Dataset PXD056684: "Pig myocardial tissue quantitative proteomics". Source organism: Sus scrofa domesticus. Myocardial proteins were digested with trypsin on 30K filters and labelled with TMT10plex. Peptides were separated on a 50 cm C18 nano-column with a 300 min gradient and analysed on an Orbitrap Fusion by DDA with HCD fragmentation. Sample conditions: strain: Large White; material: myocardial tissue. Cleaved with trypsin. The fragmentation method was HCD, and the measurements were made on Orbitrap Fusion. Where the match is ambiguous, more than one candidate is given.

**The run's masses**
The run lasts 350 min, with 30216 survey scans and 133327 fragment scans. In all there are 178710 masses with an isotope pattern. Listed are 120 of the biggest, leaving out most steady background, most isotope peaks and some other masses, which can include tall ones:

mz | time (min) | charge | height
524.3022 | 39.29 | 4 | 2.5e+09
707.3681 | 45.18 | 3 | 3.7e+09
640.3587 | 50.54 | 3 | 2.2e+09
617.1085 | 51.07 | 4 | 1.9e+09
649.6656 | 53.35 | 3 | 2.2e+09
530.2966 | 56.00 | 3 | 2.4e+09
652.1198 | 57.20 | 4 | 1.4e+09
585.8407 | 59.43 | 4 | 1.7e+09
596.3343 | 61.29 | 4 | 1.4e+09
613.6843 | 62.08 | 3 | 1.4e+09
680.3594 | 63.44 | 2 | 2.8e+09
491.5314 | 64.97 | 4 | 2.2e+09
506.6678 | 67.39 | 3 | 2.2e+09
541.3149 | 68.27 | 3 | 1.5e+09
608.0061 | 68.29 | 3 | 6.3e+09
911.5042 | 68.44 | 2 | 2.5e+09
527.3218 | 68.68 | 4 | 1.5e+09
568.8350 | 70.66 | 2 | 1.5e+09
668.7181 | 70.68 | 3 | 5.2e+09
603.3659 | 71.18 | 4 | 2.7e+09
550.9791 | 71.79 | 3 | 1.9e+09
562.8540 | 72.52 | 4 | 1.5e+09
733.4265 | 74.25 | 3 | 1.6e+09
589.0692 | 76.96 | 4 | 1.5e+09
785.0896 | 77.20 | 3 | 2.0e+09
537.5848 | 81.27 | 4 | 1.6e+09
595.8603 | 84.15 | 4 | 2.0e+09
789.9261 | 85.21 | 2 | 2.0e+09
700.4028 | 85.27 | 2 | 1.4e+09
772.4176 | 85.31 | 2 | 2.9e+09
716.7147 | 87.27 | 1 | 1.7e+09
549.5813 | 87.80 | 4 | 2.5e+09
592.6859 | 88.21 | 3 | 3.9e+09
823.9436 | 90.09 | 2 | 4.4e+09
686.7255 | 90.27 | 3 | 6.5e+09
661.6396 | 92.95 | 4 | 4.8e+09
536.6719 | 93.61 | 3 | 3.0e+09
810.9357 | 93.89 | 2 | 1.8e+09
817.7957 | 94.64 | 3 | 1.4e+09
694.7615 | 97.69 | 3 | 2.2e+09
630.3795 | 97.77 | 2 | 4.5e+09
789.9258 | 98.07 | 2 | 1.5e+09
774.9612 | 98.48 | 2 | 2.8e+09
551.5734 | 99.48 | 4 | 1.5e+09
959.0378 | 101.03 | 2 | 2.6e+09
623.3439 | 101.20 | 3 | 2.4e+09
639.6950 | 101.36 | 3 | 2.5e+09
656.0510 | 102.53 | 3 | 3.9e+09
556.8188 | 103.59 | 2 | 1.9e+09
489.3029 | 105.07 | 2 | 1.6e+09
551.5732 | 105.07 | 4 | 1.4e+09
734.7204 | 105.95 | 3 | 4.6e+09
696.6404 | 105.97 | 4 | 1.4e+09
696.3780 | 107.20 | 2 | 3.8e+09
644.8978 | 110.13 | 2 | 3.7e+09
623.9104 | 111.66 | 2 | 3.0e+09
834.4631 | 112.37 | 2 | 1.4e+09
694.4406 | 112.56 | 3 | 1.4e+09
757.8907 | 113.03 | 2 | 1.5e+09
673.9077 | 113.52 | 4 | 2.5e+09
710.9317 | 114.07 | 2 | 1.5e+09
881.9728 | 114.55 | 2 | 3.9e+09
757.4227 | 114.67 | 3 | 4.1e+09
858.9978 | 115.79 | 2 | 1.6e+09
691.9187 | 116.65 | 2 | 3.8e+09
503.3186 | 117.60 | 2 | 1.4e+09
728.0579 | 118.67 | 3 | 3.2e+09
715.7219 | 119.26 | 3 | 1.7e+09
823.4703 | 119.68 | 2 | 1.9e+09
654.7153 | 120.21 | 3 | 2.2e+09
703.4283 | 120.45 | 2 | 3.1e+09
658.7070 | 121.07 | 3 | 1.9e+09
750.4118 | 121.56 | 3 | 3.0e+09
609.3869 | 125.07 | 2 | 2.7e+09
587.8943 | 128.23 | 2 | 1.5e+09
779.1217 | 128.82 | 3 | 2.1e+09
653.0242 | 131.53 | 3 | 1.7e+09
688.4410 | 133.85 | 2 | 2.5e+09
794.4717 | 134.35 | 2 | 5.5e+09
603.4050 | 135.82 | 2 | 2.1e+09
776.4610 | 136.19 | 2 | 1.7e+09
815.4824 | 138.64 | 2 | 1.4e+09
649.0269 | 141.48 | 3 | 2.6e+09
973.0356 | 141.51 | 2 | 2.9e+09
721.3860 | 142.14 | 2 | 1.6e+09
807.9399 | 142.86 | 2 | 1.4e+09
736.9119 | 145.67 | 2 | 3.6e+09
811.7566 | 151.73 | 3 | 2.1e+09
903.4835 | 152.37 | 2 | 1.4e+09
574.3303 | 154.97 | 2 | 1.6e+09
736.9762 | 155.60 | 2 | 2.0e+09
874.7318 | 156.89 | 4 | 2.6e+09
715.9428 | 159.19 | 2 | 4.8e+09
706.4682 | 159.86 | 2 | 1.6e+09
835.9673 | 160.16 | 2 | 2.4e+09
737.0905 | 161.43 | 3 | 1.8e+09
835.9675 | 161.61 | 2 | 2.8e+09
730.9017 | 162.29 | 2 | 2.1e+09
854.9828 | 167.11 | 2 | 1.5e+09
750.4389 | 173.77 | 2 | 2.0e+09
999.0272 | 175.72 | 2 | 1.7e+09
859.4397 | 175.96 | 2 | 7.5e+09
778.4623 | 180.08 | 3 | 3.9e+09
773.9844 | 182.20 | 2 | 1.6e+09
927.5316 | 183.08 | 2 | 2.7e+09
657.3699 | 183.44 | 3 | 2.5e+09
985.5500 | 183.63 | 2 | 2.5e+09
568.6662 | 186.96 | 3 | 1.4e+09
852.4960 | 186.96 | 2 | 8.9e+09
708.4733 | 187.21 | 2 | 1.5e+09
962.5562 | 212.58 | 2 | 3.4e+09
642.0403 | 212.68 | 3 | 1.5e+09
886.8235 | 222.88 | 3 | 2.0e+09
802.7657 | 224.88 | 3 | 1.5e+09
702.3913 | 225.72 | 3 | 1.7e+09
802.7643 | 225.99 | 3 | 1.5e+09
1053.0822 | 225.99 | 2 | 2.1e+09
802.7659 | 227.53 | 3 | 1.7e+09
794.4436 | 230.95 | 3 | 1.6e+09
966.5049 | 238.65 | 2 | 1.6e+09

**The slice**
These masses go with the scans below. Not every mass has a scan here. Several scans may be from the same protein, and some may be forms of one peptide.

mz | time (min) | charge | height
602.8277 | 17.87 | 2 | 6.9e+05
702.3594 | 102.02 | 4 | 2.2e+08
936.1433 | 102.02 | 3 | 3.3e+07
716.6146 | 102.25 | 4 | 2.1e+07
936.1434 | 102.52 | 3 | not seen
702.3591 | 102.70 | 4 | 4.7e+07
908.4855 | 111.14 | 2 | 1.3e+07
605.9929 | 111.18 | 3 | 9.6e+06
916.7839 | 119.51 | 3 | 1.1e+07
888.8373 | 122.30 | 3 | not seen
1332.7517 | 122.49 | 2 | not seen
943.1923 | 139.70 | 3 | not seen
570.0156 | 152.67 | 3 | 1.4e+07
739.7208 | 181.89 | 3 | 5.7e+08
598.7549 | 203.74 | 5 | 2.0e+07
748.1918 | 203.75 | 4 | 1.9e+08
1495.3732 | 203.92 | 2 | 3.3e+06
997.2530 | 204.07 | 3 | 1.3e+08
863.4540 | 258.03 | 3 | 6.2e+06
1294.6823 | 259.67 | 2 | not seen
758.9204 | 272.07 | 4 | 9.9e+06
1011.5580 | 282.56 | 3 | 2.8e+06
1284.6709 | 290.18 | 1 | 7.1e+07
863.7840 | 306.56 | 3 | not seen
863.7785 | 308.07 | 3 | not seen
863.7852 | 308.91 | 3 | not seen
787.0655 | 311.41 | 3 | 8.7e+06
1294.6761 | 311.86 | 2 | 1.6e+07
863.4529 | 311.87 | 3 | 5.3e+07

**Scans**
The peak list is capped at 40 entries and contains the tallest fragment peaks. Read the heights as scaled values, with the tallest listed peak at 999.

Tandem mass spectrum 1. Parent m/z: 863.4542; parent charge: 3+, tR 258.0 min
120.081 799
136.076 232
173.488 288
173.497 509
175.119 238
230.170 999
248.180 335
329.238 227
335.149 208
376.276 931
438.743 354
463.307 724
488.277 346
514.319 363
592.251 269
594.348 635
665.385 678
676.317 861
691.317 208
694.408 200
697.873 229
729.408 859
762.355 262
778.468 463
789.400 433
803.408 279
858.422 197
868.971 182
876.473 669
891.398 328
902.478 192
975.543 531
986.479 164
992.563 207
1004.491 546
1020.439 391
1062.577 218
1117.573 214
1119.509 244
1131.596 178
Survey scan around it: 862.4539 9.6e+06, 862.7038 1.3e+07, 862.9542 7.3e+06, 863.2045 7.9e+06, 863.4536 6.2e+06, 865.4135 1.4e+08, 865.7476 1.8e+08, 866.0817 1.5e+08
Possible identities:
  [TMT6plex]-NAVSQFVSSMSASADVLAMSK[TMT6plex] | high
Protein: Cytochrome b-c1 complex subunit Rieske, mitochondrial (A0A480EHC1)
Ions assigned:
120.081 799 immonium F
136.076 232 none
173.488 288 none
173.497 509 none
175.119 238 none
230.170 999 tag ion
248.180 335 none
329.238 227 none
335.149 208 none
376.276 931 y1
438.743 354 none
463.307 724 y2
488.277 346 y7-17^2
514.319 363 b3
592.251 269 none
594.348 635 y3
665.385 678 y4
676.317 861 none
691.317 208 none
694.408 200 none
697.873 229 none
729.408 859 b5
762.355 262 none
778.468 463 y5
789.400 433 none
803.408 279 none
858.422 197 none
868.971 182 none
876.473 669 b6
891.398 328 none
902.478 192 none
975.543 531 b7
986.479 164 none
992.563 207 y7
1004.491 546 none
1020.439 391 none
1062.577 218 b8
1117.573 214 none
1119.509 244 none
1131.596 178 b9-18

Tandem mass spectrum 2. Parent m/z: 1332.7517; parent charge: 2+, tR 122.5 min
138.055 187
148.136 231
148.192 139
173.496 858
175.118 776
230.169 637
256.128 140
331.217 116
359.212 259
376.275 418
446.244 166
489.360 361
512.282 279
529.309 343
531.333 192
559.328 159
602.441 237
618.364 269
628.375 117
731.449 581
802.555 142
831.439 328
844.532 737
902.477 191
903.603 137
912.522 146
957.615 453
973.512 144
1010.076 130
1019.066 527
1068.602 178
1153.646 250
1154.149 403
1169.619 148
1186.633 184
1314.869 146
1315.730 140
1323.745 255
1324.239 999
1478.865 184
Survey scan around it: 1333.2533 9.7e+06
Possible identities:
  [TMT6plex]-ESLSGQAAGRPLVASVGLNVPASVR | high
Protein: Cytochrome b-c1 complex subunit Rieske, mitochondrial (A0A480EHC1)
Ions assigned:
138.055 187 none
148.136 231 none
148.192 139 none
173.496 858 none
175.118 776 y1
230.169 637 tag ion
256.128 140 int. PAS
331.217 116 a1
359.212 259 b1
376.275 418 none
446.244 166 b2
489.360 361 none
512.282 279 y5-17
529.309 343 y5
531.333 192 a3
559.328 159 b3
602.441 237 none
618.364 269 none
628.375 117 y6
731.449 581 none
802.555 142 none
831.439 328 b6
844.532 737 none
902.477 191 b7
903.603 137 none
912.522 146 y9
957.615 453 none
973.512 144 b8
1010.076 130 y21^2
1019.066 527 b19^2
1068.602 178 b20^2
1153.646 250 y24^2
1154.149 403 y24^2+i
1169.619 148 b10-17
1186.633 184 b10
1314.869 146 none
1315.730 140 none
1323.745 255 parent-18^2
1324.239 999 parent-17^2
1478.865 184 y15

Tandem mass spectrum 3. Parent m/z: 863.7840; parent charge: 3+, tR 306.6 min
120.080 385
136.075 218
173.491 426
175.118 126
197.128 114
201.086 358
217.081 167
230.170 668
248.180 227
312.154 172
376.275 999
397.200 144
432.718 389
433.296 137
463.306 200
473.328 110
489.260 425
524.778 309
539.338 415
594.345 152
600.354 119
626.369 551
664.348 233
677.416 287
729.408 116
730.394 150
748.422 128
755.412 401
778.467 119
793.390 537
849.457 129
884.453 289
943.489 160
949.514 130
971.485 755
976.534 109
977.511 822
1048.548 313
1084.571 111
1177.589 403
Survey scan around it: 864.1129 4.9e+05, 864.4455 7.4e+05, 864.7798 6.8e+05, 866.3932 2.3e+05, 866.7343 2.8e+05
Relative to scan 1, the neutral mass is about 0.99 Da heavier. Recurring here: scan 1's y1, y2, y3 and y5. Moved by the same mass: that scan's b5 to 730.394, b7 to 976.534.
Possible identities:
  [TMT6plex]-N[Deamidated]AVSQFVSSMSASADVLAMSK[TMT6plex] | low
  [TMT6plex]-NAVSQ[Deamidated]FVSSMSASADVLAMSK[TMT6plex] | very low
These differ only in where the modification sits.
Protein: Cytochrome b-c1 complex subunit Rieske, mitochondrial (A0A480EHC1), if the peptide is right
Ions assigned, assuming the first:
120.080 385 immonium F
136.075 218 none
173.491 426 none
175.118 126 none
197.128 114 none
201.086 358 none
217.081 167 none
230.170 668 tag ion
248.180 227 none
312.154 172 none
376.275 999 y1
397.200 144 none
432.718 389 none
433.296 137 none
463.306 200 y2
473.328 110 none
489.260 425 none
524.778 309 none
539.338 415 none
594.345 152 y3
600.354 119 none
626.369 551 none
664.348 233 none
677.416 287 none
729.408 116 none
730.394 150 b5
748.422 128 none
755.412 401 none
778.467 119 y5
793.390 537 none
849.457 129 none
884.453 289 none
943.489 160 none
949.514 130 none
971.485 755 none
976.534 109 b7
977.511 822 none
1048.548 313 none
1084.571 111 none
1177.589 403 none

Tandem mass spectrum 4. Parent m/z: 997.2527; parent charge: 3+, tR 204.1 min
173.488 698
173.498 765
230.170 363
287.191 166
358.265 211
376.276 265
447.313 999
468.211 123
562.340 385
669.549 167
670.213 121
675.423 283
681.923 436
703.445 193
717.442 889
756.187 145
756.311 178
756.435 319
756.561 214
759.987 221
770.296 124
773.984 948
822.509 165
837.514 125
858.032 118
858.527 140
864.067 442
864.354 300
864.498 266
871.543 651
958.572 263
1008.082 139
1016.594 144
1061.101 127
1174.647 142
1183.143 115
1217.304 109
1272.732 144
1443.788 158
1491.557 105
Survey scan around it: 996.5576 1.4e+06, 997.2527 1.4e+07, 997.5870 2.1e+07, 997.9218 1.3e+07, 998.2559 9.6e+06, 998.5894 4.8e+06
Possible identities:
  [TMT6plex]-GVAGALRPLVQAALPATSESPVLDAK[TMT6plex] | high
Protein: Cytochrome b-c1 complex subunit Rieske, mitochondrial (A0A480EHC1)
Ions assigned:
173.488 698 none
173.498 765 none
230.170 363 tag ion
287.191 166 b1
358.265 211 a2
376.276 265 y1
447.313 999 y2
468.211 123 none
562.340 385 y3
669.549 167 none
670.213 121 none
675.423 283 y4
681.923 436 b12^2
703.445 193 none
717.442 889 b13^2
756.187 145 none
756.311 178 none
756.435 319 none
756.561 214 none
759.987 221 none
770.296 124 none
773.984 948 b14^2
822.509 165 b15^2
837.514 125 b7-17
858.032 118 b16^2
858.527 140 b16^2+i
864.067 442 none
864.354 300 none
864.498 266 none
871.543 651 y6
958.572 263 y7
1008.082 139 b19-17^2
1016.594 144 b19^2
1061.101 127 none
1174.647 142 y9
1183.143 115 none
1217.304 109 none
1272.732 144 none
1443.788 158 y12
1491.557 105 none

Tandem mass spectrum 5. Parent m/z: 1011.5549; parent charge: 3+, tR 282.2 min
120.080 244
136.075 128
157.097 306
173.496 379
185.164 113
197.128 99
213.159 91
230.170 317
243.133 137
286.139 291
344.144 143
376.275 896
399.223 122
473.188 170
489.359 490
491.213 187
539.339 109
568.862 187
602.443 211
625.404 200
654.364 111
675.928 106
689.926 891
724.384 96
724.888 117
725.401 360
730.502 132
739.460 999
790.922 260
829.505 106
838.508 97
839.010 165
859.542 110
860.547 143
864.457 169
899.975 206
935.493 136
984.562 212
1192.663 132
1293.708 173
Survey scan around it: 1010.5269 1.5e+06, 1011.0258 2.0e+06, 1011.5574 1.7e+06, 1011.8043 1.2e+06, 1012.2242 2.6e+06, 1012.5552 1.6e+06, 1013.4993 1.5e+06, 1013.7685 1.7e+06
Possible identities:
  [TMT6plex]-K[TMT6plex]GPAPLNLEVPTYEFTSDDLVIVG | fairly high
Protein: Cytochrome b-c1 complex subunit Rieske, mitochondrial (A0A480EHC1)
Ions assigned:
120.080 244 immonium F
136.075 128 immonium Y
157.097 306 y2-18
173.496 379 none
185.164 113 none
197.128 99 none
213.159 91 none
230.170 317 tag ion
243.133 137 none
286.139 291 none
344.144 143 int. DDL
376.275 896 none
399.223 122 none
473.188 170 none
489.359 490 none
491.213 187 int. PTYE
539.339 109 none
568.862 187 b7^2
602.443 211 none
625.404 200 b8^2
654.364 111 none
675.928 106 none
689.926 891 b9^2
724.384 96 none
724.888 117 none
725.401 360 none
730.502 132 none
739.460 999 b10^2
790.922 260 none
829.505 106 b12-18^2
838.508 97 b12^2
839.010 165 b12^2+i
859.542 110 none
860.547 143 none
864.457 169 none
899.975 206 none
935.493 136 none
984.562 212 b14^2
1192.663 132 none
1293.708 173 none

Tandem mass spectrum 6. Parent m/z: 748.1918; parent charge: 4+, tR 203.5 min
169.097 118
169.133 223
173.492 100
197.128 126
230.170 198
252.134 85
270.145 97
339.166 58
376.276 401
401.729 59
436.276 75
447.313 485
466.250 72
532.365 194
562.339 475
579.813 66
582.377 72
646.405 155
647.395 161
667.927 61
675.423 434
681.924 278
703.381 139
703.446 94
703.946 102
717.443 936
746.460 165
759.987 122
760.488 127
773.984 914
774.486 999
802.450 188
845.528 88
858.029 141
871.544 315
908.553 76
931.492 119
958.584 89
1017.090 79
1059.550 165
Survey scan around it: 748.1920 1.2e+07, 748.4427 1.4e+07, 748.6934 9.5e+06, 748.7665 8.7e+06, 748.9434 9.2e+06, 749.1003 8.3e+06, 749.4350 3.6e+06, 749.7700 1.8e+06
The same neutral mass as scan 4, at another charge. Recurring here: that scan's b14^2, b16^2, y1, y2, y3, y4, y6 and y7.
Possible identities:
  [TMT6plex]-GVAGALRPLVQAALPATSESPVLDAK[TMT6plex] | high
Protein: Cytochrome b-c1 complex subunit Rieske, mitochondrial (A0A480EHC1)
Ions assigned:
169.097 118 int. PA
169.133 223 int. PV-28
173.492 100 none
197.128 126 int. PV
230.170 198 tag ion
252.134 85 int. PAT-18
270.145 97 int. PAT
339.166 58 none
376.276 401 y1
401.729 59 none
436.276 75 y6^2
447.313 485 y2
466.250 72 none
532.365 194 none
562.339 475 y3
579.813 66 none
582.377 72 b10^2
646.405 155 b11^2
647.395 161 none
667.927 61 none
675.423 434 y4
681.924 278 b12^2
703.381 139 none
703.446 94 none
703.946 102 none
717.443 936 b13^2
746.460 165 none
759.987 122 none
760.488 127 none
773.984 914 b14^2
774.486 999 y5
802.450 188 none
845.528 88 none
858.029 141 b16^2
871.544 315 y6
908.553 76 b17^2
931.492 119 none
958.584 89 y7
1017.090 79 none
1059.550 165 none

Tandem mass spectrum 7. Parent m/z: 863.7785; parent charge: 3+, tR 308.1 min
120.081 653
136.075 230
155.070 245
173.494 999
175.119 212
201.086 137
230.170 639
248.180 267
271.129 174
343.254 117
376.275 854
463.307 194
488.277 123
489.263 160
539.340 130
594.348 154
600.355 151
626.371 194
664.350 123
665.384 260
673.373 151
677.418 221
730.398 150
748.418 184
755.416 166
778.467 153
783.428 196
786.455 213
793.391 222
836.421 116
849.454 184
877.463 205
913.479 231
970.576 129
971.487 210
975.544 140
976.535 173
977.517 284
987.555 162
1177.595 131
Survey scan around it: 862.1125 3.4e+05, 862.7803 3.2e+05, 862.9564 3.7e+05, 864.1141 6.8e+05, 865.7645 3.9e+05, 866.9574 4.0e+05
Compared with scan 1, this peptide measures about 0.97 Da heavier. The peaks in common include scan 1's y1, y2, y3, y4 and y5. Moved by the same mass: scan 1's b5 to 730.398, b6 to 877.463, b7 to 976.535.
Possible identities:
  [TMT6plex]-N[Deamidated]AVSQFVSSMSASADVLAMSK[TMT6plex] | medium
  [TMT6plex]-NAVSQ[Deamidated]FVSSMSASADVLAMSK[TMT6plex] | very low
These differ only in where the modification sits.
Protein: Cytochrome b-c1 complex subunit Rieske, mitochondrial (A0A480EHC1)
Ions assigned, assuming the first:
120.081 653 immonium F
136.075 230 none
155.070 245 none
173.494 999 none
175.119 212 none
201.086 137 none
230.170 639 tag ion
248.180 267 none
271.129 174 none
343.254 117 none
376.275 854 y1
463.307 194 y2
488.277 123 y7-17^2
489.263 160 none
539.340 130 none
594.348 154 y3
600.355 151 none
626.371 194 none
664.350 123 none
665.384 260 y4
673.373 151 none
677.418 221 none
730.398 150 b5
748.418 184 none
755.416 166 none
778.467 153 y5
783.428 196 none
786.455 213 none
793.391 222 none
836.421 116 none
849.454 184 none
877.463 205 b6
913.479 231 none
970.576 129 none
971.487 210 none
975.544 140 y7-17
976.535 173 b7
977.517 284 none
987.555 162 none
1177.595 131 none

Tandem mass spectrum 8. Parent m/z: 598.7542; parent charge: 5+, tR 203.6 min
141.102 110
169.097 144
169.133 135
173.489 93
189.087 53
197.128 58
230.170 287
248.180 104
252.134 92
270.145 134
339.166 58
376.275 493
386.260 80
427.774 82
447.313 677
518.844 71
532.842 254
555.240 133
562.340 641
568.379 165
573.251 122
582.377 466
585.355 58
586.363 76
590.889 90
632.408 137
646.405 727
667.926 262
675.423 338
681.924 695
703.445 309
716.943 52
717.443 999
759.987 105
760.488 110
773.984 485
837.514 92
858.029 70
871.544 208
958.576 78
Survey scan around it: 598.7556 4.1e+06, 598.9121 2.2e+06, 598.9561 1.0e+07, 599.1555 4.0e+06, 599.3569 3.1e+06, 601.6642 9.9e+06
Same neutral mass as scan 4, at another charge. The peaks in common include scan 4's b14^2, b16^2, y1, y2, y3, y4, y6 and y7.
Possible identities:
  [TMT6plex]-GVAGALRPLVQAALPATSESPVLDAK[TMT6plex] | high
Protein: Cytochrome b-c1 complex subunit Rieske, mitochondrial (A0A480EHC1)
Ions assigned:
141.102 110 int. PA-28
169.097 144 int. PA
169.133 135 int. PV-28
173.489 93 none
189.087 53 int. TS
197.128 58 int. PV
230.170 287 tag ion
248.180 104 none
252.134 92 int. PAT-18
270.145 134 int. PAT
339.166 58 none
376.275 493 y1
386.260 80 b2
427.774 82 b7^2
447.313 677 y2
518.844 71 none
532.842 254 b9^2
555.240 133 none
562.340 641 y3
568.379 165 none
573.251 122 int. PATSES
582.377 466 b10^2
585.355 58 b5
586.363 76 none
590.889 90 none
632.408 137 none
646.405 727 b11^2
667.926 262 none
675.423 338 y4
681.924 695 b12^2
703.445 309 none
716.943 52 none
717.443 999 b13^2
759.987 105 none
760.488 110 none
773.984 485 b14^2
837.514 92 b7-17
858.029 70 b16^2
871.544 208 y6
958.576 78 y7

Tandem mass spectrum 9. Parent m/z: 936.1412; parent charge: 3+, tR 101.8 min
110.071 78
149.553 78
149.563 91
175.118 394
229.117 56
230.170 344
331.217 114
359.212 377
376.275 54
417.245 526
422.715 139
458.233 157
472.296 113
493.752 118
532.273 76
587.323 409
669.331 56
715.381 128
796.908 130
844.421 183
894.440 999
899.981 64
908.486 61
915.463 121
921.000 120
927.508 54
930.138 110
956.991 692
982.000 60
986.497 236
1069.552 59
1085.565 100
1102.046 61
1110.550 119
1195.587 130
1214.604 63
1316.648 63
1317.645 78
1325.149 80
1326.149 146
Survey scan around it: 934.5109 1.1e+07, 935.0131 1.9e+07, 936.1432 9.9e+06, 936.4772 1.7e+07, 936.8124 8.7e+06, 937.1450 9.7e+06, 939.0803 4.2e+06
Possible identities:
  [TMT6plex]-EIDQEAAVEVSQLRDPQHDLER | high
Protein: Cytochrome b-c1 complex subunit Rieske, mitochondrial (A0A480EHC1)
Ions assigned:
110.071 78 immonium H
149.553 78 none
149.563 91 none
175.118 394 y1
229.117 56 int. ID
230.170 344 tag ion
331.217 114 a1
359.212 377 b1
376.275 54 none
417.245 526 y3
422.715 139 none
458.233 157 none
472.296 113 b2
493.752 118 none
532.273 76 y4
587.323 409 b3
669.331 56 y5
715.381 128 b4
796.908 130 y13^2
844.421 183 b5
894.440 999 y7
899.981 64 none
908.486 61 none
915.463 121 b6
921.000 120 none
927.508 54 none
930.138 110 parent-18^3
956.991 692 b15^2
982.000 60 y17^2
986.497 236 b7
1069.552 59 b17^2
1085.565 100 b8
1102.046 61 y19-17^2
1110.550 119 y19^2
1195.587 130 b19^2
1214.604 63 b9
1316.648 63 b21^2
1317.645 78 none
1325.149 80 none
1326.149 146 none

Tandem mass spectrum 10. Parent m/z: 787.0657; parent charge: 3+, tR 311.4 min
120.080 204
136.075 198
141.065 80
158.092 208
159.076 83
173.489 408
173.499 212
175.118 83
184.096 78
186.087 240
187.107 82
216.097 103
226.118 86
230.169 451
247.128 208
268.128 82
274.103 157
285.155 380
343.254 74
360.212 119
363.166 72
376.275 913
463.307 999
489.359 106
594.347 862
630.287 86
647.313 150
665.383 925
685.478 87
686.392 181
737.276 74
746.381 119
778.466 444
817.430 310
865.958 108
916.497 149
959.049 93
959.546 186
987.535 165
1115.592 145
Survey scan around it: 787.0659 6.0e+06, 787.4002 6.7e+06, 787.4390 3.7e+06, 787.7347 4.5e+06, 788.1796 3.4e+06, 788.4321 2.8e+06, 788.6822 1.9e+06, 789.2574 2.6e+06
Relative to scan 1, the neutral mass is about 229.17 Da lighter. Recurring here: scan 1's y1, y2, y3, y4 and y5. Moved by the same mass: that scan's b3 to 285.155, b6 to 647.313, b7 to 746.381.
Possible identities:
  NAVSQFVSSMSASADVLAMSK[TMT6plex] | fairly high
Protein: Cytochrome b-c1 complex subunit Rieske, mitochondrial (A0A480EHC1)
Ions assigned:
120.080 204 immonium F
136.075 198 none
141.065 80 int. SA-18
158.092 208 a2
159.076 83 int. SA
173.489 408 none
173.499 212 none
175.118 83 none
184.096 78 none
186.087 240 b2
187.107 82 int. VS
216.097 103 int. SQ
226.118 86 none
230.169 451 tag ion
247.128 208 none
268.128 82 b3-17
274.103 157 int. SAD
285.155 380 b3
343.254 74 none
360.212 119 none
363.166 72 int. SQF
376.275 913 y1
463.307 999 y2
489.359 106 none
594.347 862 y3
630.287 86 b6-17
647.313 150 b6
665.383 925 y4
685.478 87 none
686.392 181 none
737.276 74 none
746.381 119 b7
778.466 444 y5
817.430 310 none
865.958 108 none
916.497 149 none
959.049 93 none
959.546 186 none
987.535 165 none
1115.592 145 none

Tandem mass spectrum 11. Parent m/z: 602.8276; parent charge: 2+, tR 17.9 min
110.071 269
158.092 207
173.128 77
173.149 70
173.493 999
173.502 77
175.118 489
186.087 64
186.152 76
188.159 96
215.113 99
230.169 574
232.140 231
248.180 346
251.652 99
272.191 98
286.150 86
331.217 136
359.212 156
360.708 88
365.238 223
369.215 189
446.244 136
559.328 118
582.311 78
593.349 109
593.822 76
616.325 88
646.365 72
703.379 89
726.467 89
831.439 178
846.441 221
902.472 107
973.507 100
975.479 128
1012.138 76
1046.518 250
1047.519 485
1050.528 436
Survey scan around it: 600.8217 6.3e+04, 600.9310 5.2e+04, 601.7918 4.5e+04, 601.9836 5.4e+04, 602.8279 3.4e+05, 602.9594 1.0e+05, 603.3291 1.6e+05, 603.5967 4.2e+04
Compared with scan 2, the neutral mass is about 1459.85 Da lighter. Shared peaks include scan 2's b1, b2, b3, b6, b7, b8 and y1.
Possible identities:
  [TMT6plex]-ESLSGQAAGR | high
Protein: Cytochrome b-c1 complex subunit Rieske, mitochondrial (A0A480EHC1)
Ions assigned:
110.071 269 none
158.092 207 y1-17
173.128 77 none
173.149 70 none
173.493 999 none
173.502 77 none
175.118 489 y1
186.087 64 none
186.152 76 none
188.159 96 none
215.113 99 y2-17
230.169 574 tag ion
232.140 231 y2
248.180 346 none
251.652 99 none
272.191 98 none
286.150 86 y3-17
331.217 136 a1
359.212 156 b1
360.708 88 none
365.238 223 none
369.215 189 none
446.244 136 b2
559.328 118 b3
582.311 78 none
593.349 109 none
593.822 76 parent-18^2
616.325 88 none
646.365 72 b4
703.379 89 b5
726.467 89 none
831.439 178 b6
846.441 221 y9
902.472 107 b7
973.507 100 b8
975.479 128 none
1012.138 76 none
1046.518 250 none
1047.519 485 none
1050.528 436 none

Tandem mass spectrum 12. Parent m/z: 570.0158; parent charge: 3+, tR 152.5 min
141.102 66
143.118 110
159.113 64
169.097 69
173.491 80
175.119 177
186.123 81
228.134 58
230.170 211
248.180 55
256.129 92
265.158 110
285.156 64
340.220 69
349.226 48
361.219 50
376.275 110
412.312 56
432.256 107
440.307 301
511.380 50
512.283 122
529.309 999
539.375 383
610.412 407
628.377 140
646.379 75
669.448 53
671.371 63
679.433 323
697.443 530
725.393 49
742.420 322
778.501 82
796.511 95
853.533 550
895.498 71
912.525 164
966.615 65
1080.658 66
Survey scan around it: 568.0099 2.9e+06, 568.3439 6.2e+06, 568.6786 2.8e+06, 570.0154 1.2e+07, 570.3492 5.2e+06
Relative to scan 2, the neutral mass is about 956.46 Da lighter. Shared peaks include scan 2's y1, y5, y6 and y9.
Possible identities:
  [TMT6plex]-PLVASVGLNVPASVR | high
Protein: Cytochrome b-c1 complex subunit Rieske, mitochondrial (A0A480EHC1)
Ions assigned:
141.102 66 int. PA-28
143.118 110 none
159.113 64 none
169.097 69 int. PA
173.491 80 none
175.119 177 y1
186.123 81 none
228.134 58 int. LN
230.170 211 tag ion
248.180 55 none
256.129 92 int. PAS
265.158 110 y5^2
285.156 64 int. GLN
340.220 69 none
349.226 48 none
361.219 50 y3
376.275 110 none
412.312 56 a2
432.256 107 y4
440.307 301 b2
511.380 50 a3
512.283 122 y5-17
529.309 999 y5
539.375 383 b3
610.412 407 b4
628.377 140 y6
646.379 75 none
669.448 53 a5
671.371 63 none
679.433 323 b5-18
697.443 530 b5
725.393 49 y7-17
742.420 322 y7
778.501 82 b6-18
796.511 95 b6
853.533 550 b7
895.498 71 y9-17
912.525 164 y9
966.615 65 b8
1080.658 66 b9

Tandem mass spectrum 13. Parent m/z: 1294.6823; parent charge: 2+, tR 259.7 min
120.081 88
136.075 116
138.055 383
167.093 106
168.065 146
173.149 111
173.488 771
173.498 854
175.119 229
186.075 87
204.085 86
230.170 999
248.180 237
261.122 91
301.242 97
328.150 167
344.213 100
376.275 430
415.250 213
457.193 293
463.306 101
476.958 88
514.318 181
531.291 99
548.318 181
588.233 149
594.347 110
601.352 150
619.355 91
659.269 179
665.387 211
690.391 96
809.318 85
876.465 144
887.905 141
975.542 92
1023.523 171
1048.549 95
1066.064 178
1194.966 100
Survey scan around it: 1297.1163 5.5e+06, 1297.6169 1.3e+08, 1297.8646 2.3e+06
Same neutral mass as scan 1, in a different charge state, but 2 min later. The peaks in common include that scan's b3, b7, y1, y2, y3 and y4.
Possible identities:
  [TMT6plex]-NAVSQFVSSMSASADVLAMSK[TMT6plex] | high
Protein: Cytochrome b-c1 complex subunit Rieske, mitochondrial (A0A480EHC1)
Ions assigned:
120.081 88 immonium F
136.075 116 none
138.055 383 none
167.093 106 none
168.065 146 none
173.149 111 none
173.488 771 none
173.498 854 none
175.119 229 none
186.075 87 none
204.085 86 none
230.170 999 tag ion
248.180 237 none
261.122 91 none
301.242 97 none
328.150 167 none
344.213 100 b1
376.275 430 y1
415.250 213 b2
457.193 293 none
463.306 101 y2
476.958 88 none
514.318 181 b3
531.291 99 none
548.318 181 none
588.233 149 none
594.347 110 y3
601.352 150 b4
619.355 91 none
659.269 179 none
665.387 211 y4
690.391 96 none
809.318 85 none
876.465 144 none
887.905 141 none
975.542 92 b7
1023.523 171 none
1048.549 95 none
1066.064 178 none
1194.966 100 none

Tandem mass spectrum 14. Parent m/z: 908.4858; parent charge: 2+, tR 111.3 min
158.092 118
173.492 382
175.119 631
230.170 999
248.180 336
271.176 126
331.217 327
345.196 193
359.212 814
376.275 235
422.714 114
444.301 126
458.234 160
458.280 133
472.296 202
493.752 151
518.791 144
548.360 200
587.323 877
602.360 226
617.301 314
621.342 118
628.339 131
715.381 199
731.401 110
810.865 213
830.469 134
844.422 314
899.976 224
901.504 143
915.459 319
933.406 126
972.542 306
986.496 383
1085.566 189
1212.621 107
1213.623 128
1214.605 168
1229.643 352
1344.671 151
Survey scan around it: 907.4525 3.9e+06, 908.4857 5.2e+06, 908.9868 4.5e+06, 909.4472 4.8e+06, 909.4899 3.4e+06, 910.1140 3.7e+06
Compared with scan 9, this peptide measures about 990.44 Da lighter. The peaks in common include that scan's b3, b4, b5, b6, b7, b8, b9 and y1.
Possible identities:
  [TMT6plex]-EIDQEAAVEVSQLR | high
Protein: Cytochrome b-c1 complex subunit Rieske, mitochondrial (A0A480EHC1)
Ions assigned:
158.092 118 y1-17
173.492 382 none
175.119 631 y1
230.170 999 tag ion
248.180 336 none
271.176 126 y2-17
331.217 327 a1
345.196 193 none
359.212 814 b1
376.275 235 none
422.714 114 none
444.301 126 a2
458.234 160 none
458.280 133 none
472.296 202 b2
493.752 151 none
518.791 144 none
548.360 200 none
587.323 877 b3
602.360 226 y5
617.301 314 none
621.342 118 none
628.339 131 none
715.381 199 b4
731.401 110 y6
810.865 213 none
830.469 134 y7
844.422 314 b5
899.976 224 parent-17^2
901.504 143 y8
915.459 319 b6
933.406 126 none
972.542 306 y9
986.496 383 b7
1085.566 189 b8
1212.621 107 y11-17
1213.623 128 y11-17+i
1214.605 168 b9
1229.643 352 y11
1344.671 151 y12

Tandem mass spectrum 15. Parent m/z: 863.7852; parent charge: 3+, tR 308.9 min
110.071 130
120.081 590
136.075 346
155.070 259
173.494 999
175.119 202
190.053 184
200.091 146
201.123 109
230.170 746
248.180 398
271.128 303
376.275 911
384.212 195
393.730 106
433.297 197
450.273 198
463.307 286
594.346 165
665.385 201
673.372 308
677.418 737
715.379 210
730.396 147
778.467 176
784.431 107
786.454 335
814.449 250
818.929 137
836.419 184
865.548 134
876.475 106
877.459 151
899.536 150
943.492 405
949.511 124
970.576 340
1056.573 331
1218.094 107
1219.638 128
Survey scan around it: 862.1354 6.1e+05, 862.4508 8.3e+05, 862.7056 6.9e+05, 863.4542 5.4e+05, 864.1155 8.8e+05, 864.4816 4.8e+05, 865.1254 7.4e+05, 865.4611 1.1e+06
Against scan 13, this peptide measures about 0.98 Da heavier. Recurring here: that scan's y1, y2, y3 and y4.
Possible identities:
  [TMT6plex]-N[Deamidated]AVSQFVSSMSASADVLAMSK[TMT6plex] | medium
  [TMT6plex]-NAVSQFVSSMSASADVLAMSK[TMT6plex] isolated at M+1 | very low
  [TMT6plex]-NAVSQ[Deamidated]FVSSMSASADVLAMSK[TMT6plex] | very low
Protein: Cytochrome b-c1 complex subunit Rieske, mitochondrial (A0A480EHC1)
Ions assigned, assuming the first:
110.071 130 none
120.081 590 immonium F
136.075 346 none
155.070 259 none
173.494 999 none
175.119 202 none
190.053 184 none
200.091 146 none
201.123 109 none
230.170 746 tag ion
248.180 398 none
271.128 303 none
376.275 911 y1
384.212 195 none
393.730 106 none
433.297 197 none
450.273 198 none
463.307 286 y2
594.346 165 y3
665.385 201 y4
673.372 308 none
677.418 737 none
715.379 210 none
730.396 147 b5
778.467 176 y5
784.431 107 none
786.454 335 none
814.449 250 none
818.929 137 none
836.419 184 none
865.548 134 none
876.475 106 none
877.459 151 b6
899.536 150 none
943.492 405 none
949.511 124 none
970.576 340 none
1056.573 331 none
1218.094 107 none
1219.638 128 none

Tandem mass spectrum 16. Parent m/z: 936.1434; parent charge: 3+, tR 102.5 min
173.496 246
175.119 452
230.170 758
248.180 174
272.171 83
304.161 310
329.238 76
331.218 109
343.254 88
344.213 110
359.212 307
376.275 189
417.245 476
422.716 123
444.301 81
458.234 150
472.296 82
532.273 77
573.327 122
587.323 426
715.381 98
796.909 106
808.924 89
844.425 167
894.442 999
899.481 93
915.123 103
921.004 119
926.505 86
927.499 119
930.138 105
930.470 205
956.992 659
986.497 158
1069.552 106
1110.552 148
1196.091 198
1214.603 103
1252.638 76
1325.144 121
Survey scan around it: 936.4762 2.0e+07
Same precursor as scan 9. Shared peaks include scan 9's b15^2, b17^2, y1, y3, y4, y7, y13^2 and y19^2.
Possible identities:
  [TMT6plex]-EIDQEAAVEVSQLRDPQHDLER | high
Protein: Cytochrome b-c1 complex subunit Rieske, mitochondrial (A0A480EHC1)
Ions assigned:
173.496 246 none
175.119 452 y1
230.170 758 tag ion
248.180 174 none
272.171 83 none
304.161 310 y2
329.238 76 none
331.218 109 a1
343.254 88 none
344.213 110 none
359.212 307 b1
376.275 189 none
417.245 476 y3
422.716 123 none
444.301 81 a2
458.234 150 none
472.296 82 b2
532.273 77 y4
573.327 122 none
587.323 426 b3
715.381 98 b4
796.909 106 y13^2
808.924 89 none
844.425 167 b5
894.442 999 y7
899.481 93 b14^2
915.123 103 none
921.004 119 none
926.505 86 none
927.499 119 none
930.138 105 parent-18^3
930.470 205 parent-17^3
956.992 659 b15^2
986.497 158 b7
1069.552 106 b17^2
1110.552 148 y19^2
1196.091 198 none
1214.603 103 b9
1252.638 76 none
1325.144 121 none

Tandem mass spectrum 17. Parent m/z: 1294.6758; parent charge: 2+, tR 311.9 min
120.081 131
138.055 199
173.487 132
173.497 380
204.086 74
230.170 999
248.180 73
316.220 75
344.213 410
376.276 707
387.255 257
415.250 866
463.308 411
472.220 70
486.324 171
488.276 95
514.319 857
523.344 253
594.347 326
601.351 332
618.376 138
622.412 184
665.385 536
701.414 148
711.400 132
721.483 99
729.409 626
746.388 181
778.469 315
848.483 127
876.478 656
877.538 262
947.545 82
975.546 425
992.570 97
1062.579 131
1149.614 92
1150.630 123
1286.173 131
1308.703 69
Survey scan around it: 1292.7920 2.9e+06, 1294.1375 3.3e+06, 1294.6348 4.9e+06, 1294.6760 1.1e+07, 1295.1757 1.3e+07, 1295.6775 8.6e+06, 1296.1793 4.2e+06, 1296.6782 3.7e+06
Same neutral mass as scan 1, at another charge, but 54 min later. Recurring here: scan 1's b7, b8, y1, y2, y3, y4, y5 and y7.
Possible identities:
  [TMT6plex]-NAVSQFVSSMSASADVLAMSK[TMT6plex] | high
Protein: Cytochrome b-c1 complex subunit Rieske, mitochondrial (A0A480EHC1)
Ions assigned:
120.081 131 immonium F
138.055 199 none
173.487 132 none
173.497 380 none
204.086 74 none
230.170 999 tag ion
248.180 73 none
316.220 75 a1
344.213 410 b1
376.276 707 y1
387.255 257 a2
415.250 866 b2
463.308 411 y2
472.220 70 none
486.324 171 a3
488.276 95 none
514.319 857 b3
523.344 253 none
594.347 326 y3
601.351 332 b4
618.376 138 none
622.412 184 none
665.385 536 y4
701.414 148 a5
711.400 132 b5-18
721.483 99 none
729.409 626 b5
746.388 181 none
778.469 315 y5
848.483 127 a6
876.478 656 b6
877.538 262 y6
947.545 82 a7
975.546 425 b7
992.570 97 y7
1062.579 131 b8
1149.614 92 b9
1150.630 123 y9
1286.173 131 parent-17^2
1308.703 69 y11

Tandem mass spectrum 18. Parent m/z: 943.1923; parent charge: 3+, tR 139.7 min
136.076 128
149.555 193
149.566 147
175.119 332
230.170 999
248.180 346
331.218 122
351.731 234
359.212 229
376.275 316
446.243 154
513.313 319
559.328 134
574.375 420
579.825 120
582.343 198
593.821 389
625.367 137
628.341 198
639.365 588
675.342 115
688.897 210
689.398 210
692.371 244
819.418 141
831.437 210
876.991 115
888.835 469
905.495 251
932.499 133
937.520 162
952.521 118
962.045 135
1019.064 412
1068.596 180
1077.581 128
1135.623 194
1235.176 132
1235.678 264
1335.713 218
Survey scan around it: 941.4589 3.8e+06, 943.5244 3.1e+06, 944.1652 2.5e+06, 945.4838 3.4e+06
Compared with scan 2, the neutral mass is about 163.07 Da heavier. Shared peaks include scan 2's b1, b2, b3, b6, b19^2 and b20^2. Shifted by that mass, divided by the ion's charge: scan 2's y5 to 692.371 (y6 here), y24^2 to 1235.176 (y25^2 here).
Possible identities:
  [TMT6plex]-ESLSGQAAGRPLVASVGLNVPASVRY | fairly high
Protein: Cytochrome b-c1 complex subunit Rieske, mitochondrial (A0A480EHC1)
Ions assigned:
136.076 128 immonium Y
149.555 193 none
149.566 147 none
175.119 332 none
230.170 999 tag ion
248.180 346 none
331.218 122 a1
351.731 234 none
359.212 229 b1
376.275 316 none
446.243 154 b2
513.313 319 none
559.328 134 b3
574.375 420 none
579.825 120 none
582.343 198 none
593.821 389 b10^2
625.367 137 none
628.341 198 none
639.365 588 none
675.342 115 y6-17
688.897 210 none
689.398 210 none
692.371 244 y6
819.418 141 none
831.437 210 b6
876.991 115 b16^2
888.835 469 none
905.495 251 none
932.499 133 none
937.520 162 parent-17^3
952.521 118 none
962.045 135 b18^2
1019.064 412 b19^2
1068.596 180 b20^2
1077.581 128 none
1135.623 194 none
1235.176 132 y25^2
1235.678 264 y25^2+i
1335.713 218 none

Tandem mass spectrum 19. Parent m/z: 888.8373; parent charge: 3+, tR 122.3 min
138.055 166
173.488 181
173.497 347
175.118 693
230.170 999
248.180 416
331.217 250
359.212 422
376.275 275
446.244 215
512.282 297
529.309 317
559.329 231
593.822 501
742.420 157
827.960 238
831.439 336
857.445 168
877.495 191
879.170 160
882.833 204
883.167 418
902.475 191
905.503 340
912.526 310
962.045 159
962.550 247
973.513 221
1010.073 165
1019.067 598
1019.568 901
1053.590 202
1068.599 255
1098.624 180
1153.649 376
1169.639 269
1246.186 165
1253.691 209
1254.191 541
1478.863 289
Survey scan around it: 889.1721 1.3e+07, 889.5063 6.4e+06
The same neutral mass as scan 2, at another charge and at about the same time. Shared peaks include scan 2's b19^2, b20^2, y1, y5, y9, y15, y21^2 and y24^2.
Possible identities:
  [TMT6plex]-ESLSGQAAGRPLVASVGLNVPASVR | high
Protein: Cytochrome b-c1 complex subunit Rieske, mitochondrial (A0A480EHC1)
Ions assigned:
138.055 166 none
173.488 181 none
173.497 347 none
175.118 693 y1
230.170 999 tag ion
248.180 416 none
331.217 250 a1
359.212 422 b1
376.275 275 none
446.244 215 b2
512.282 297 y5-17
529.309 317 y5
559.329 231 b3
593.822 501 b10^2
742.420 157 y7
827.960 238 none
831.439 336 b6
857.445 168 none
877.495 191 none
879.170 160 none
882.833 204 parent-18^3
883.167 418 parent-17^3
902.475 191 b7
905.503 340 b17^2
912.526 310 y9
962.045 159 b18^2
962.550 247 b18^2+i
973.513 221 b8
1010.073 165 y21^2
1019.067 598 b19^2
1019.568 901 b19^2+i
1053.590 202 y22^2
1068.599 255 b20^2
1098.624 180 y11
1153.649 376 y24^2
1169.639 269 none
1246.186 165 none
1253.691 209 none
1254.191 541 none
1478.863 289 y15

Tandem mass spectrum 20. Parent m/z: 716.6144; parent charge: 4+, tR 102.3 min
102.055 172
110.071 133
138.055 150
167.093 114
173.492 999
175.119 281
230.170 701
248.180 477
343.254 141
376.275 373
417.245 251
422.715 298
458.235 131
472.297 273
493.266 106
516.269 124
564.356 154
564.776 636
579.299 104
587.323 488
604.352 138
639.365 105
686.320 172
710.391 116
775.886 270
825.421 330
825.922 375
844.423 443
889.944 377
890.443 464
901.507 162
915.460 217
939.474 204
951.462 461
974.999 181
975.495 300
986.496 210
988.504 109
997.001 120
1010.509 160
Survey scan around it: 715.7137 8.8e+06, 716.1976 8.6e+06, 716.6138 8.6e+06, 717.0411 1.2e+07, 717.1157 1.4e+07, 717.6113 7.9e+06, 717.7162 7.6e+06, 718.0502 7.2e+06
Relative to scan 16, the neutral mass is about 57.02 Da heavier. Shared peaks include that scan's b2, b3, b5, b7, y1 and y3. Moved by the same mass, divided by the ion's charge: scan 16's y7 to 951.462, y13^2 to 825.421.
Possible identities:
  [TMT6plex]-EIDQEAAVEVSQLRDPQH[Carbamidomethyl]DLER | medium
Protein: Cytochrome b-c1 complex subunit Rieske, mitochondrial (A0A480EHC1), if the peptide is right
Ions assigned:
102.055 172 immonium E
110.071 133 immonium H
138.055 150 none
167.093 114 none
173.492 999 none
175.119 281 y1
230.170 701 tag ion
248.180 477 none
343.254 141 none
376.275 373 none
417.245 251 y3
422.715 298 none
458.235 131 none
472.297 273 b2
493.266 106 none
516.269 124 none
564.356 154 none
564.776 636 none
579.299 104 none
587.323 488 b3
604.352 138 none
639.365 105 none
686.320 172 none
710.391 116 none
775.886 270 y12^2
825.421 330 y13^2
825.922 375 y13^2+i
844.423 443 b5
889.944 377 y14^2
890.443 464 y14^2+i
901.507 162 none
915.460 217 b6
939.474 204 y15^2
951.462 461 y7
974.999 181 y16^2
975.495 300 y16^2+i
986.496 210 b7
988.504 109 none
997.001 120 b16-17^2
1010.509 160 y17^2

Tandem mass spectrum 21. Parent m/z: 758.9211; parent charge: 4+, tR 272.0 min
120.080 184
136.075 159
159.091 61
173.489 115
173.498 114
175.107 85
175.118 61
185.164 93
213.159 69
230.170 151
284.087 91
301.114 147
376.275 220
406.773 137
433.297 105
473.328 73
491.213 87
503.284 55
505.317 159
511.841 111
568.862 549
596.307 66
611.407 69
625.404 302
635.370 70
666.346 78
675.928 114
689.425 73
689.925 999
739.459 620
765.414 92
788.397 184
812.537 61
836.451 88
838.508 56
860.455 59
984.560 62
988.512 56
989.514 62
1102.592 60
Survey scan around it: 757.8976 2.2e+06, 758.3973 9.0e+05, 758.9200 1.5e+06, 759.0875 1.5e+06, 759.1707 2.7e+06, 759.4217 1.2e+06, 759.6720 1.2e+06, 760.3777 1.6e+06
The same neutral mass as scan 5, at another charge, but 10 min earlier. Shared peaks include that scan's b7^2, b8^2, b9^2, b10^2, b12^2 and b14^2.
Possible identities:
  [TMT6plex]-K[TMT6plex]GPAPLNLEVPTYEFTSDDLVIVG | fairly high
Protein: Cytochrome b-c1 complex subunit Rieske, mitochondrial (A0A480EHC1)
Ions assigned:
120.080 184 immonium F
136.075 159 immonium Y
159.091 61 none
173.489 115 none
173.498 114 none
175.107 85 y2
175.118 61 none
185.164 93 int. LV-28
213.159 69 int. LV
230.170 151 tag ion
284.087 91 none
301.114 147 none
376.275 220 none
406.773 137 b4^2
433.297 105 none
473.328 73 none
491.213 87 int. PTYE
503.284 55 none
505.317 159 none
511.841 111 b6^2
568.862 549 b7^2
596.307 66 none
611.407 69 none
625.404 302 b8^2
635.370 70 none
666.346 78 none
675.928 114 none
689.425 73 none
689.925 999 b9^2
739.459 620 b10^2
765.414 92 none
788.397 184 none
812.537 61 b4
836.451 88 none
838.508 56 b12^2
860.455 59 none
984.560 62 b14^2
988.512 56 none
989.514 62 none
1102.592 60 none

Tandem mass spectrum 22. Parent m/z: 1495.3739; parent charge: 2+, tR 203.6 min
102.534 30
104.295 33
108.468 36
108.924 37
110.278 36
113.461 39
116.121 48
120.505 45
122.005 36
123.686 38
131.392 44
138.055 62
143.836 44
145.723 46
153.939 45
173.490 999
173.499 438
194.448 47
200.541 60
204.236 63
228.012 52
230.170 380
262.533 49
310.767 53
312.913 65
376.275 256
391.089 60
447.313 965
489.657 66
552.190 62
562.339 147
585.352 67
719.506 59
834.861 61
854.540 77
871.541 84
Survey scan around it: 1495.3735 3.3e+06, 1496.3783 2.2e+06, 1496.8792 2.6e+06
Same neutral mass as scan 8, at another charge and at about the same time. Shared peaks include scan 8's b5, y1, y2, y3 and y6.
Possible identities:
  [TMT6plex]-GVAGALRPLVQAALPATSESPVLDAK[TMT6plex] | low
Protein: Cytochrome b-c1 complex subunit Rieske, mitochondrial (A0A480EHC1), if the peptide is right
Ions assigned:
102.534 30 none
104.295 33 none
108.468 36 none
108.924 37 none
110.278 36 none
113.461 39 none
116.121 48 none
120.505 45 none
122.005 36 none
123.686 38 none
131.392 44 none
138.055 62 none
143.836 44 none
145.723 46 none
153.939 45 none
173.490 999 none
173.499 438 none
194.448 47 none
200.541 60 none
204.236 63 none
228.012 52 none
230.170 380 tag ion
262.533 49 none
310.767 53 none
312.913 65 none
376.275 256 y1
391.089 60 none
447.313 965 y2
489.657 66 none
552.190 62 none
562.339 147 y3
585.352 67 b5
719.506 59 none
834.861 61 none
854.540 77 b7
871.541 84 y6

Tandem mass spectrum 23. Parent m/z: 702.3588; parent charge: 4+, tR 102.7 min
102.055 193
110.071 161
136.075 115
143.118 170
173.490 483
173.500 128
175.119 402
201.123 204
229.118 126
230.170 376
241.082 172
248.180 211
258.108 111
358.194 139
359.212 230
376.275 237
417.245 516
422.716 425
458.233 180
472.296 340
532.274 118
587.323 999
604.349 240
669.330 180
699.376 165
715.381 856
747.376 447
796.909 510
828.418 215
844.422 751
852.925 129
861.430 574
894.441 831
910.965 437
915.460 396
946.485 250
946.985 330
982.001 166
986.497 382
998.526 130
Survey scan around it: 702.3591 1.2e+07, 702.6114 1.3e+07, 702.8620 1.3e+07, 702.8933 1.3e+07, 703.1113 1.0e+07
Same neutral mass as scan 16, at another charge and at about the same time. The peaks in common include scan 16's b4, b5, b7, y1, y3, y4, y7 and y13^2.
Possible identities:
  [TMT6plex]-EIDQEAAVEVSQLRDPQHDLER | high
Protein: Cytochrome b-c1 complex subunit Rieske, mitochondrial (A0A480EHC1)
Ions assigned:
102.055 193 immonium E
110.071 161 immonium H
136.075 115 none
143.118 170 none
173.490 483 none
173.500 128 none
175.119 402 y1
201.123 204 int. ID-28
229.118 126 int. ID
230.170 376 tag ion
241.082 172 none
248.180 211 none
258.108 111 int. QE
358.194 139 none
359.212 230 b1
376.275 237 none
417.245 516 y3
422.716 425 none
458.233 180 none
472.296 340 b2
532.274 118 y4
587.323 999 b3
604.349 240 none
669.330 180 y5
699.376 165 none
715.381 856 b4
747.376 447 y12^2
796.909 510 y13^2
828.418 215 none
844.422 751 b5
852.925 129 y14-17^2
861.430 574 y14^2
894.441 831 y7
910.965 437 y15^2
915.460 396 b6
946.485 250 y16^2
946.985 330 y16^2+i
982.001 166 y17^2
986.497 382 b7
998.526 130 none

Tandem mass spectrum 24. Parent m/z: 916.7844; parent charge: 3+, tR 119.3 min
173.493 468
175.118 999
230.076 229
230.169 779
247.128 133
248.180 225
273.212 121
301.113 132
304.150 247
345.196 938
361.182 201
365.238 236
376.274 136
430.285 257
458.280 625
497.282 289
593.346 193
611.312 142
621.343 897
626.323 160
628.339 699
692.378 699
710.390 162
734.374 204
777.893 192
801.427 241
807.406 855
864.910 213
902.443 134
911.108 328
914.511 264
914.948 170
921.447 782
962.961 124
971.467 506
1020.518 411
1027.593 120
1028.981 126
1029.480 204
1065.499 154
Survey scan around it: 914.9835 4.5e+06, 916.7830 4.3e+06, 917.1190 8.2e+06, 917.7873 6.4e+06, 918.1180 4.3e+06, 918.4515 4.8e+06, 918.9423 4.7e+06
Possible identities:
  [TMT6plex]-EVYNQMTARQFRGDPSYDSVR | very low
Protein: Fli-1 proto-oncogene, ETS transcription factor (FLI1, A0A8D1IYK6), if the peptide is right
Ions assigned:
173.493 468 none
175.118 999 y1
230.076 229 none
230.169 779 tag ion
247.128 133 none
248.180 225 none
273.212 121 none
301.113 132 none
304.150 247 none
345.196 938 none
361.182 201 none
365.238 236 none
376.274 136 none
430.285 257 a2
458.280 625 b2
497.282 289 none
593.346 193 a3
611.312 142 none
621.343 897 b3
626.323 160 none
628.339 699 none
692.378 699 none
710.390 162 none
734.374 204 none
777.893 192 none
801.427 241 none
807.406 855 none
864.910 213 none
902.443 134 none
911.108 328 parent-17^3
914.511 264 none
914.948 170 none
921.447 782 none
962.961 124 none
971.467 506 none
1020.518 411 none
1027.593 120 none
1028.981 126 none
1029.480 204 none
1065.499 154 none

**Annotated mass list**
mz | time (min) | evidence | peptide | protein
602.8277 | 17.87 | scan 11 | [TMT6plex]-ESLSGQAAGR | Cytochrome b-c1 complex subunit Rieske, mitochondrial (A0A480EHC1)
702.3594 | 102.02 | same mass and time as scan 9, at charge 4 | [TMT6plex]-EIDQEAAVEVSQLRDPQHDLER | Cytochrome b-c1 complex subunit Rieske, mitochondrial (A0A480EHC1)
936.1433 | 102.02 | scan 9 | [TMT6plex]-EIDQEAAVEVSQLRDPQHDLER | Cytochrome b-c1 complex subunit Rieske, mitochondrial (A0A480EHC1)
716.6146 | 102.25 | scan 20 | [TMT6plex]-EIDQEAAVEVSQLRDPQH[Carbamidomethyl]DLER (uncertain) | Cytochrome b-c1 complex subunit Rieske, mitochondrial (A0A480EHC1), if the peptide is right
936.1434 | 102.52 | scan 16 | [TMT6plex]-EIDQEAAVEVSQLRDPQHDLER | Cytochrome b-c1 complex subunit Rieske, mitochondrial (A0A480EHC1)
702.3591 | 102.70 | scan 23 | [TMT6plex]-EIDQEAAVEVSQLRDPQHDLER | Cytochrome b-c1 complex subunit Rieske, mitochondrial (A0A480EHC1)
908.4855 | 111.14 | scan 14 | [TMT6plex]-EIDQEAAVEVSQLR | Cytochrome b-c1 complex subunit Rieske, mitochondrial (A0A480EHC1)
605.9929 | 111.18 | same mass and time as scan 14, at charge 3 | [TMT6plex]-EIDQEAAVEVSQLR | Cytochrome b-c1 complex subunit Rieske, mitochondrial (A0A480EHC1)
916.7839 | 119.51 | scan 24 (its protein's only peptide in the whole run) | [TMT6plex]-EVYNQMTARQFRGDPSYDSVR (only a guess) | FLI1, if the peptide is right (rests on one peptide)
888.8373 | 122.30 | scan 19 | [TMT6plex]-ESLSGQAAGRPLVASVGLNVPASVR | Cytochrome b-c1 complex subunit Rieske, mitochondrial (A0A480EHC1)
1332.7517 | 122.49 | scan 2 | [TMT6plex]-ESLSGQAAGRPLVASVGLNVPASVR | Cytochrome b-c1 complex subunit Rieske, mitochondrial (A0A480EHC1)
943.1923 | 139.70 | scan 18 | [TMT6plex]-ESLSGQAAGRPLVASVGLNVPASVRY | Cytochrome b-c1 complex subunit Rieske, mitochondrial (A0A480EHC1)
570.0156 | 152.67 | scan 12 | [TMT6plex]-PLVASVGLNVPASVR | Cytochrome b-c1 complex subunit Rieske, mitochondrial (A0A480EHC1)
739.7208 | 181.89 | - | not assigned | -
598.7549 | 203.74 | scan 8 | [TMT6plex]-GVAGALRPLVQAALPATSESPVLDAK[TMT6plex] | Cytochrome b-c1 complex subunit Rieske, mitochondrial (A0A480EHC1)
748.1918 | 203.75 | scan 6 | [TMT6plex]-GVAGALRPLVQAALPATSESPVLDAK[TMT6plex] | Cytochrome b-c1 complex subunit Rieske, mitochondrial (A0A480EHC1)
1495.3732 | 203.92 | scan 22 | [TMT6plex]-GVAGALRPLVQAALPATSESPVLDAK[TMT6plex] (uncertain) | Cytochrome b-c1 complex subunit Rieske, mitochondrial (A0A480EHC1), if the peptide is right
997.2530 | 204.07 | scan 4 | [TMT6plex]-GVAGALRPLVQAALPATSESPVLDAK[TMT6plex] | Cytochrome b-c1 complex subunit Rieske, mitochondrial (A0A480EHC1)
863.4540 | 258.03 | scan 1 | [TMT6plex]-NAVSQFVSSMSASADVLAMSK[TMT6plex] | Cytochrome b-c1 complex subunit Rieske, mitochondrial (A0A480EHC1)
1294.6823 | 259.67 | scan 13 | [TMT6plex]-NAVSQFVSSMSASADVLAMSK[TMT6plex] | Cytochrome b-c1 complex subunit Rieske, mitochondrial (A0A480EHC1)
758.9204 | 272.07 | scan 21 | [TMT6plex]-K[TMT6plex]GPAPLNLEVPTYEFTSDDLVIVG | Cytochrome b-c1 complex subunit Rieske, mitochondrial (A0A480EHC1)
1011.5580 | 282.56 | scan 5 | [TMT6plex]-K[TMT6plex]GPAPLNLEVPTYEFTSDDLVIVG | Cytochrome b-c1 complex subunit Rieske, mitochondrial (A0A480EHC1)
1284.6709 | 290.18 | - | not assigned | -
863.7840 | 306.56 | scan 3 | [TMT6plex]-N[Deamidated]AVSQFVSSMSASADVLAMSK[TMT6plex] (uncertain) | Cytochrome b-c1 complex subunit Rieske, mitochondrial (A0A480EHC1), if the peptide is right
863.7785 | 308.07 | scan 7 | [TMT6plex]-N[Deamidated]AVSQFVSSMSASADVLAMSK[TMT6plex] (site uncertain) | Cytochrome b-c1 complex subunit Rieske, mitochondrial (A0A480EHC1)
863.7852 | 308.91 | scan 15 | [TMT6plex]-N[Deamidated]AVSQFVSSMSASADVLAMSK[TMT6plex] (modification uncertain) | Cytochrome b-c1 complex subunit Rieske, mitochondrial (A0A480EHC1)
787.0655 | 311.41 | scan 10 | NAVSQFVSSMSASADVLAMSK[TMT6plex] | Cytochrome b-c1 complex subunit Rieske, mitochondrial (A0A480EHC1)
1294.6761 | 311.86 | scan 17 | [TMT6plex]-NAVSQFVSSMSASADVLAMSK[TMT6plex] | Cytochrome b-c1 complex subunit Rieske, mitochondrial (A0A480EHC1)
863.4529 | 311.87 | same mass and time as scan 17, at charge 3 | [TMT6plex]-NAVSQFVSSMSASADVLAMSK[TMT6plex] | Cytochrome b-c1 complex subunit Rieske, mitochondrial (A0A480EHC1)

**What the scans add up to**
- Scans 1, 2, 4, 5, 6, 7, 8, 9, 10, 11, 12, 13, 14, 15, 16, 17, 18, 19, 21 and 23: 9 peptides of Cytochrome b-c1 complex subunit Rieske, mitochondrial (A0A480EHC1). These scans cover residues 21-46, 53-78, 131-151, 183-204 and 251-274 of its 274 residues. Scans 3, 20 and 22 may belong here too.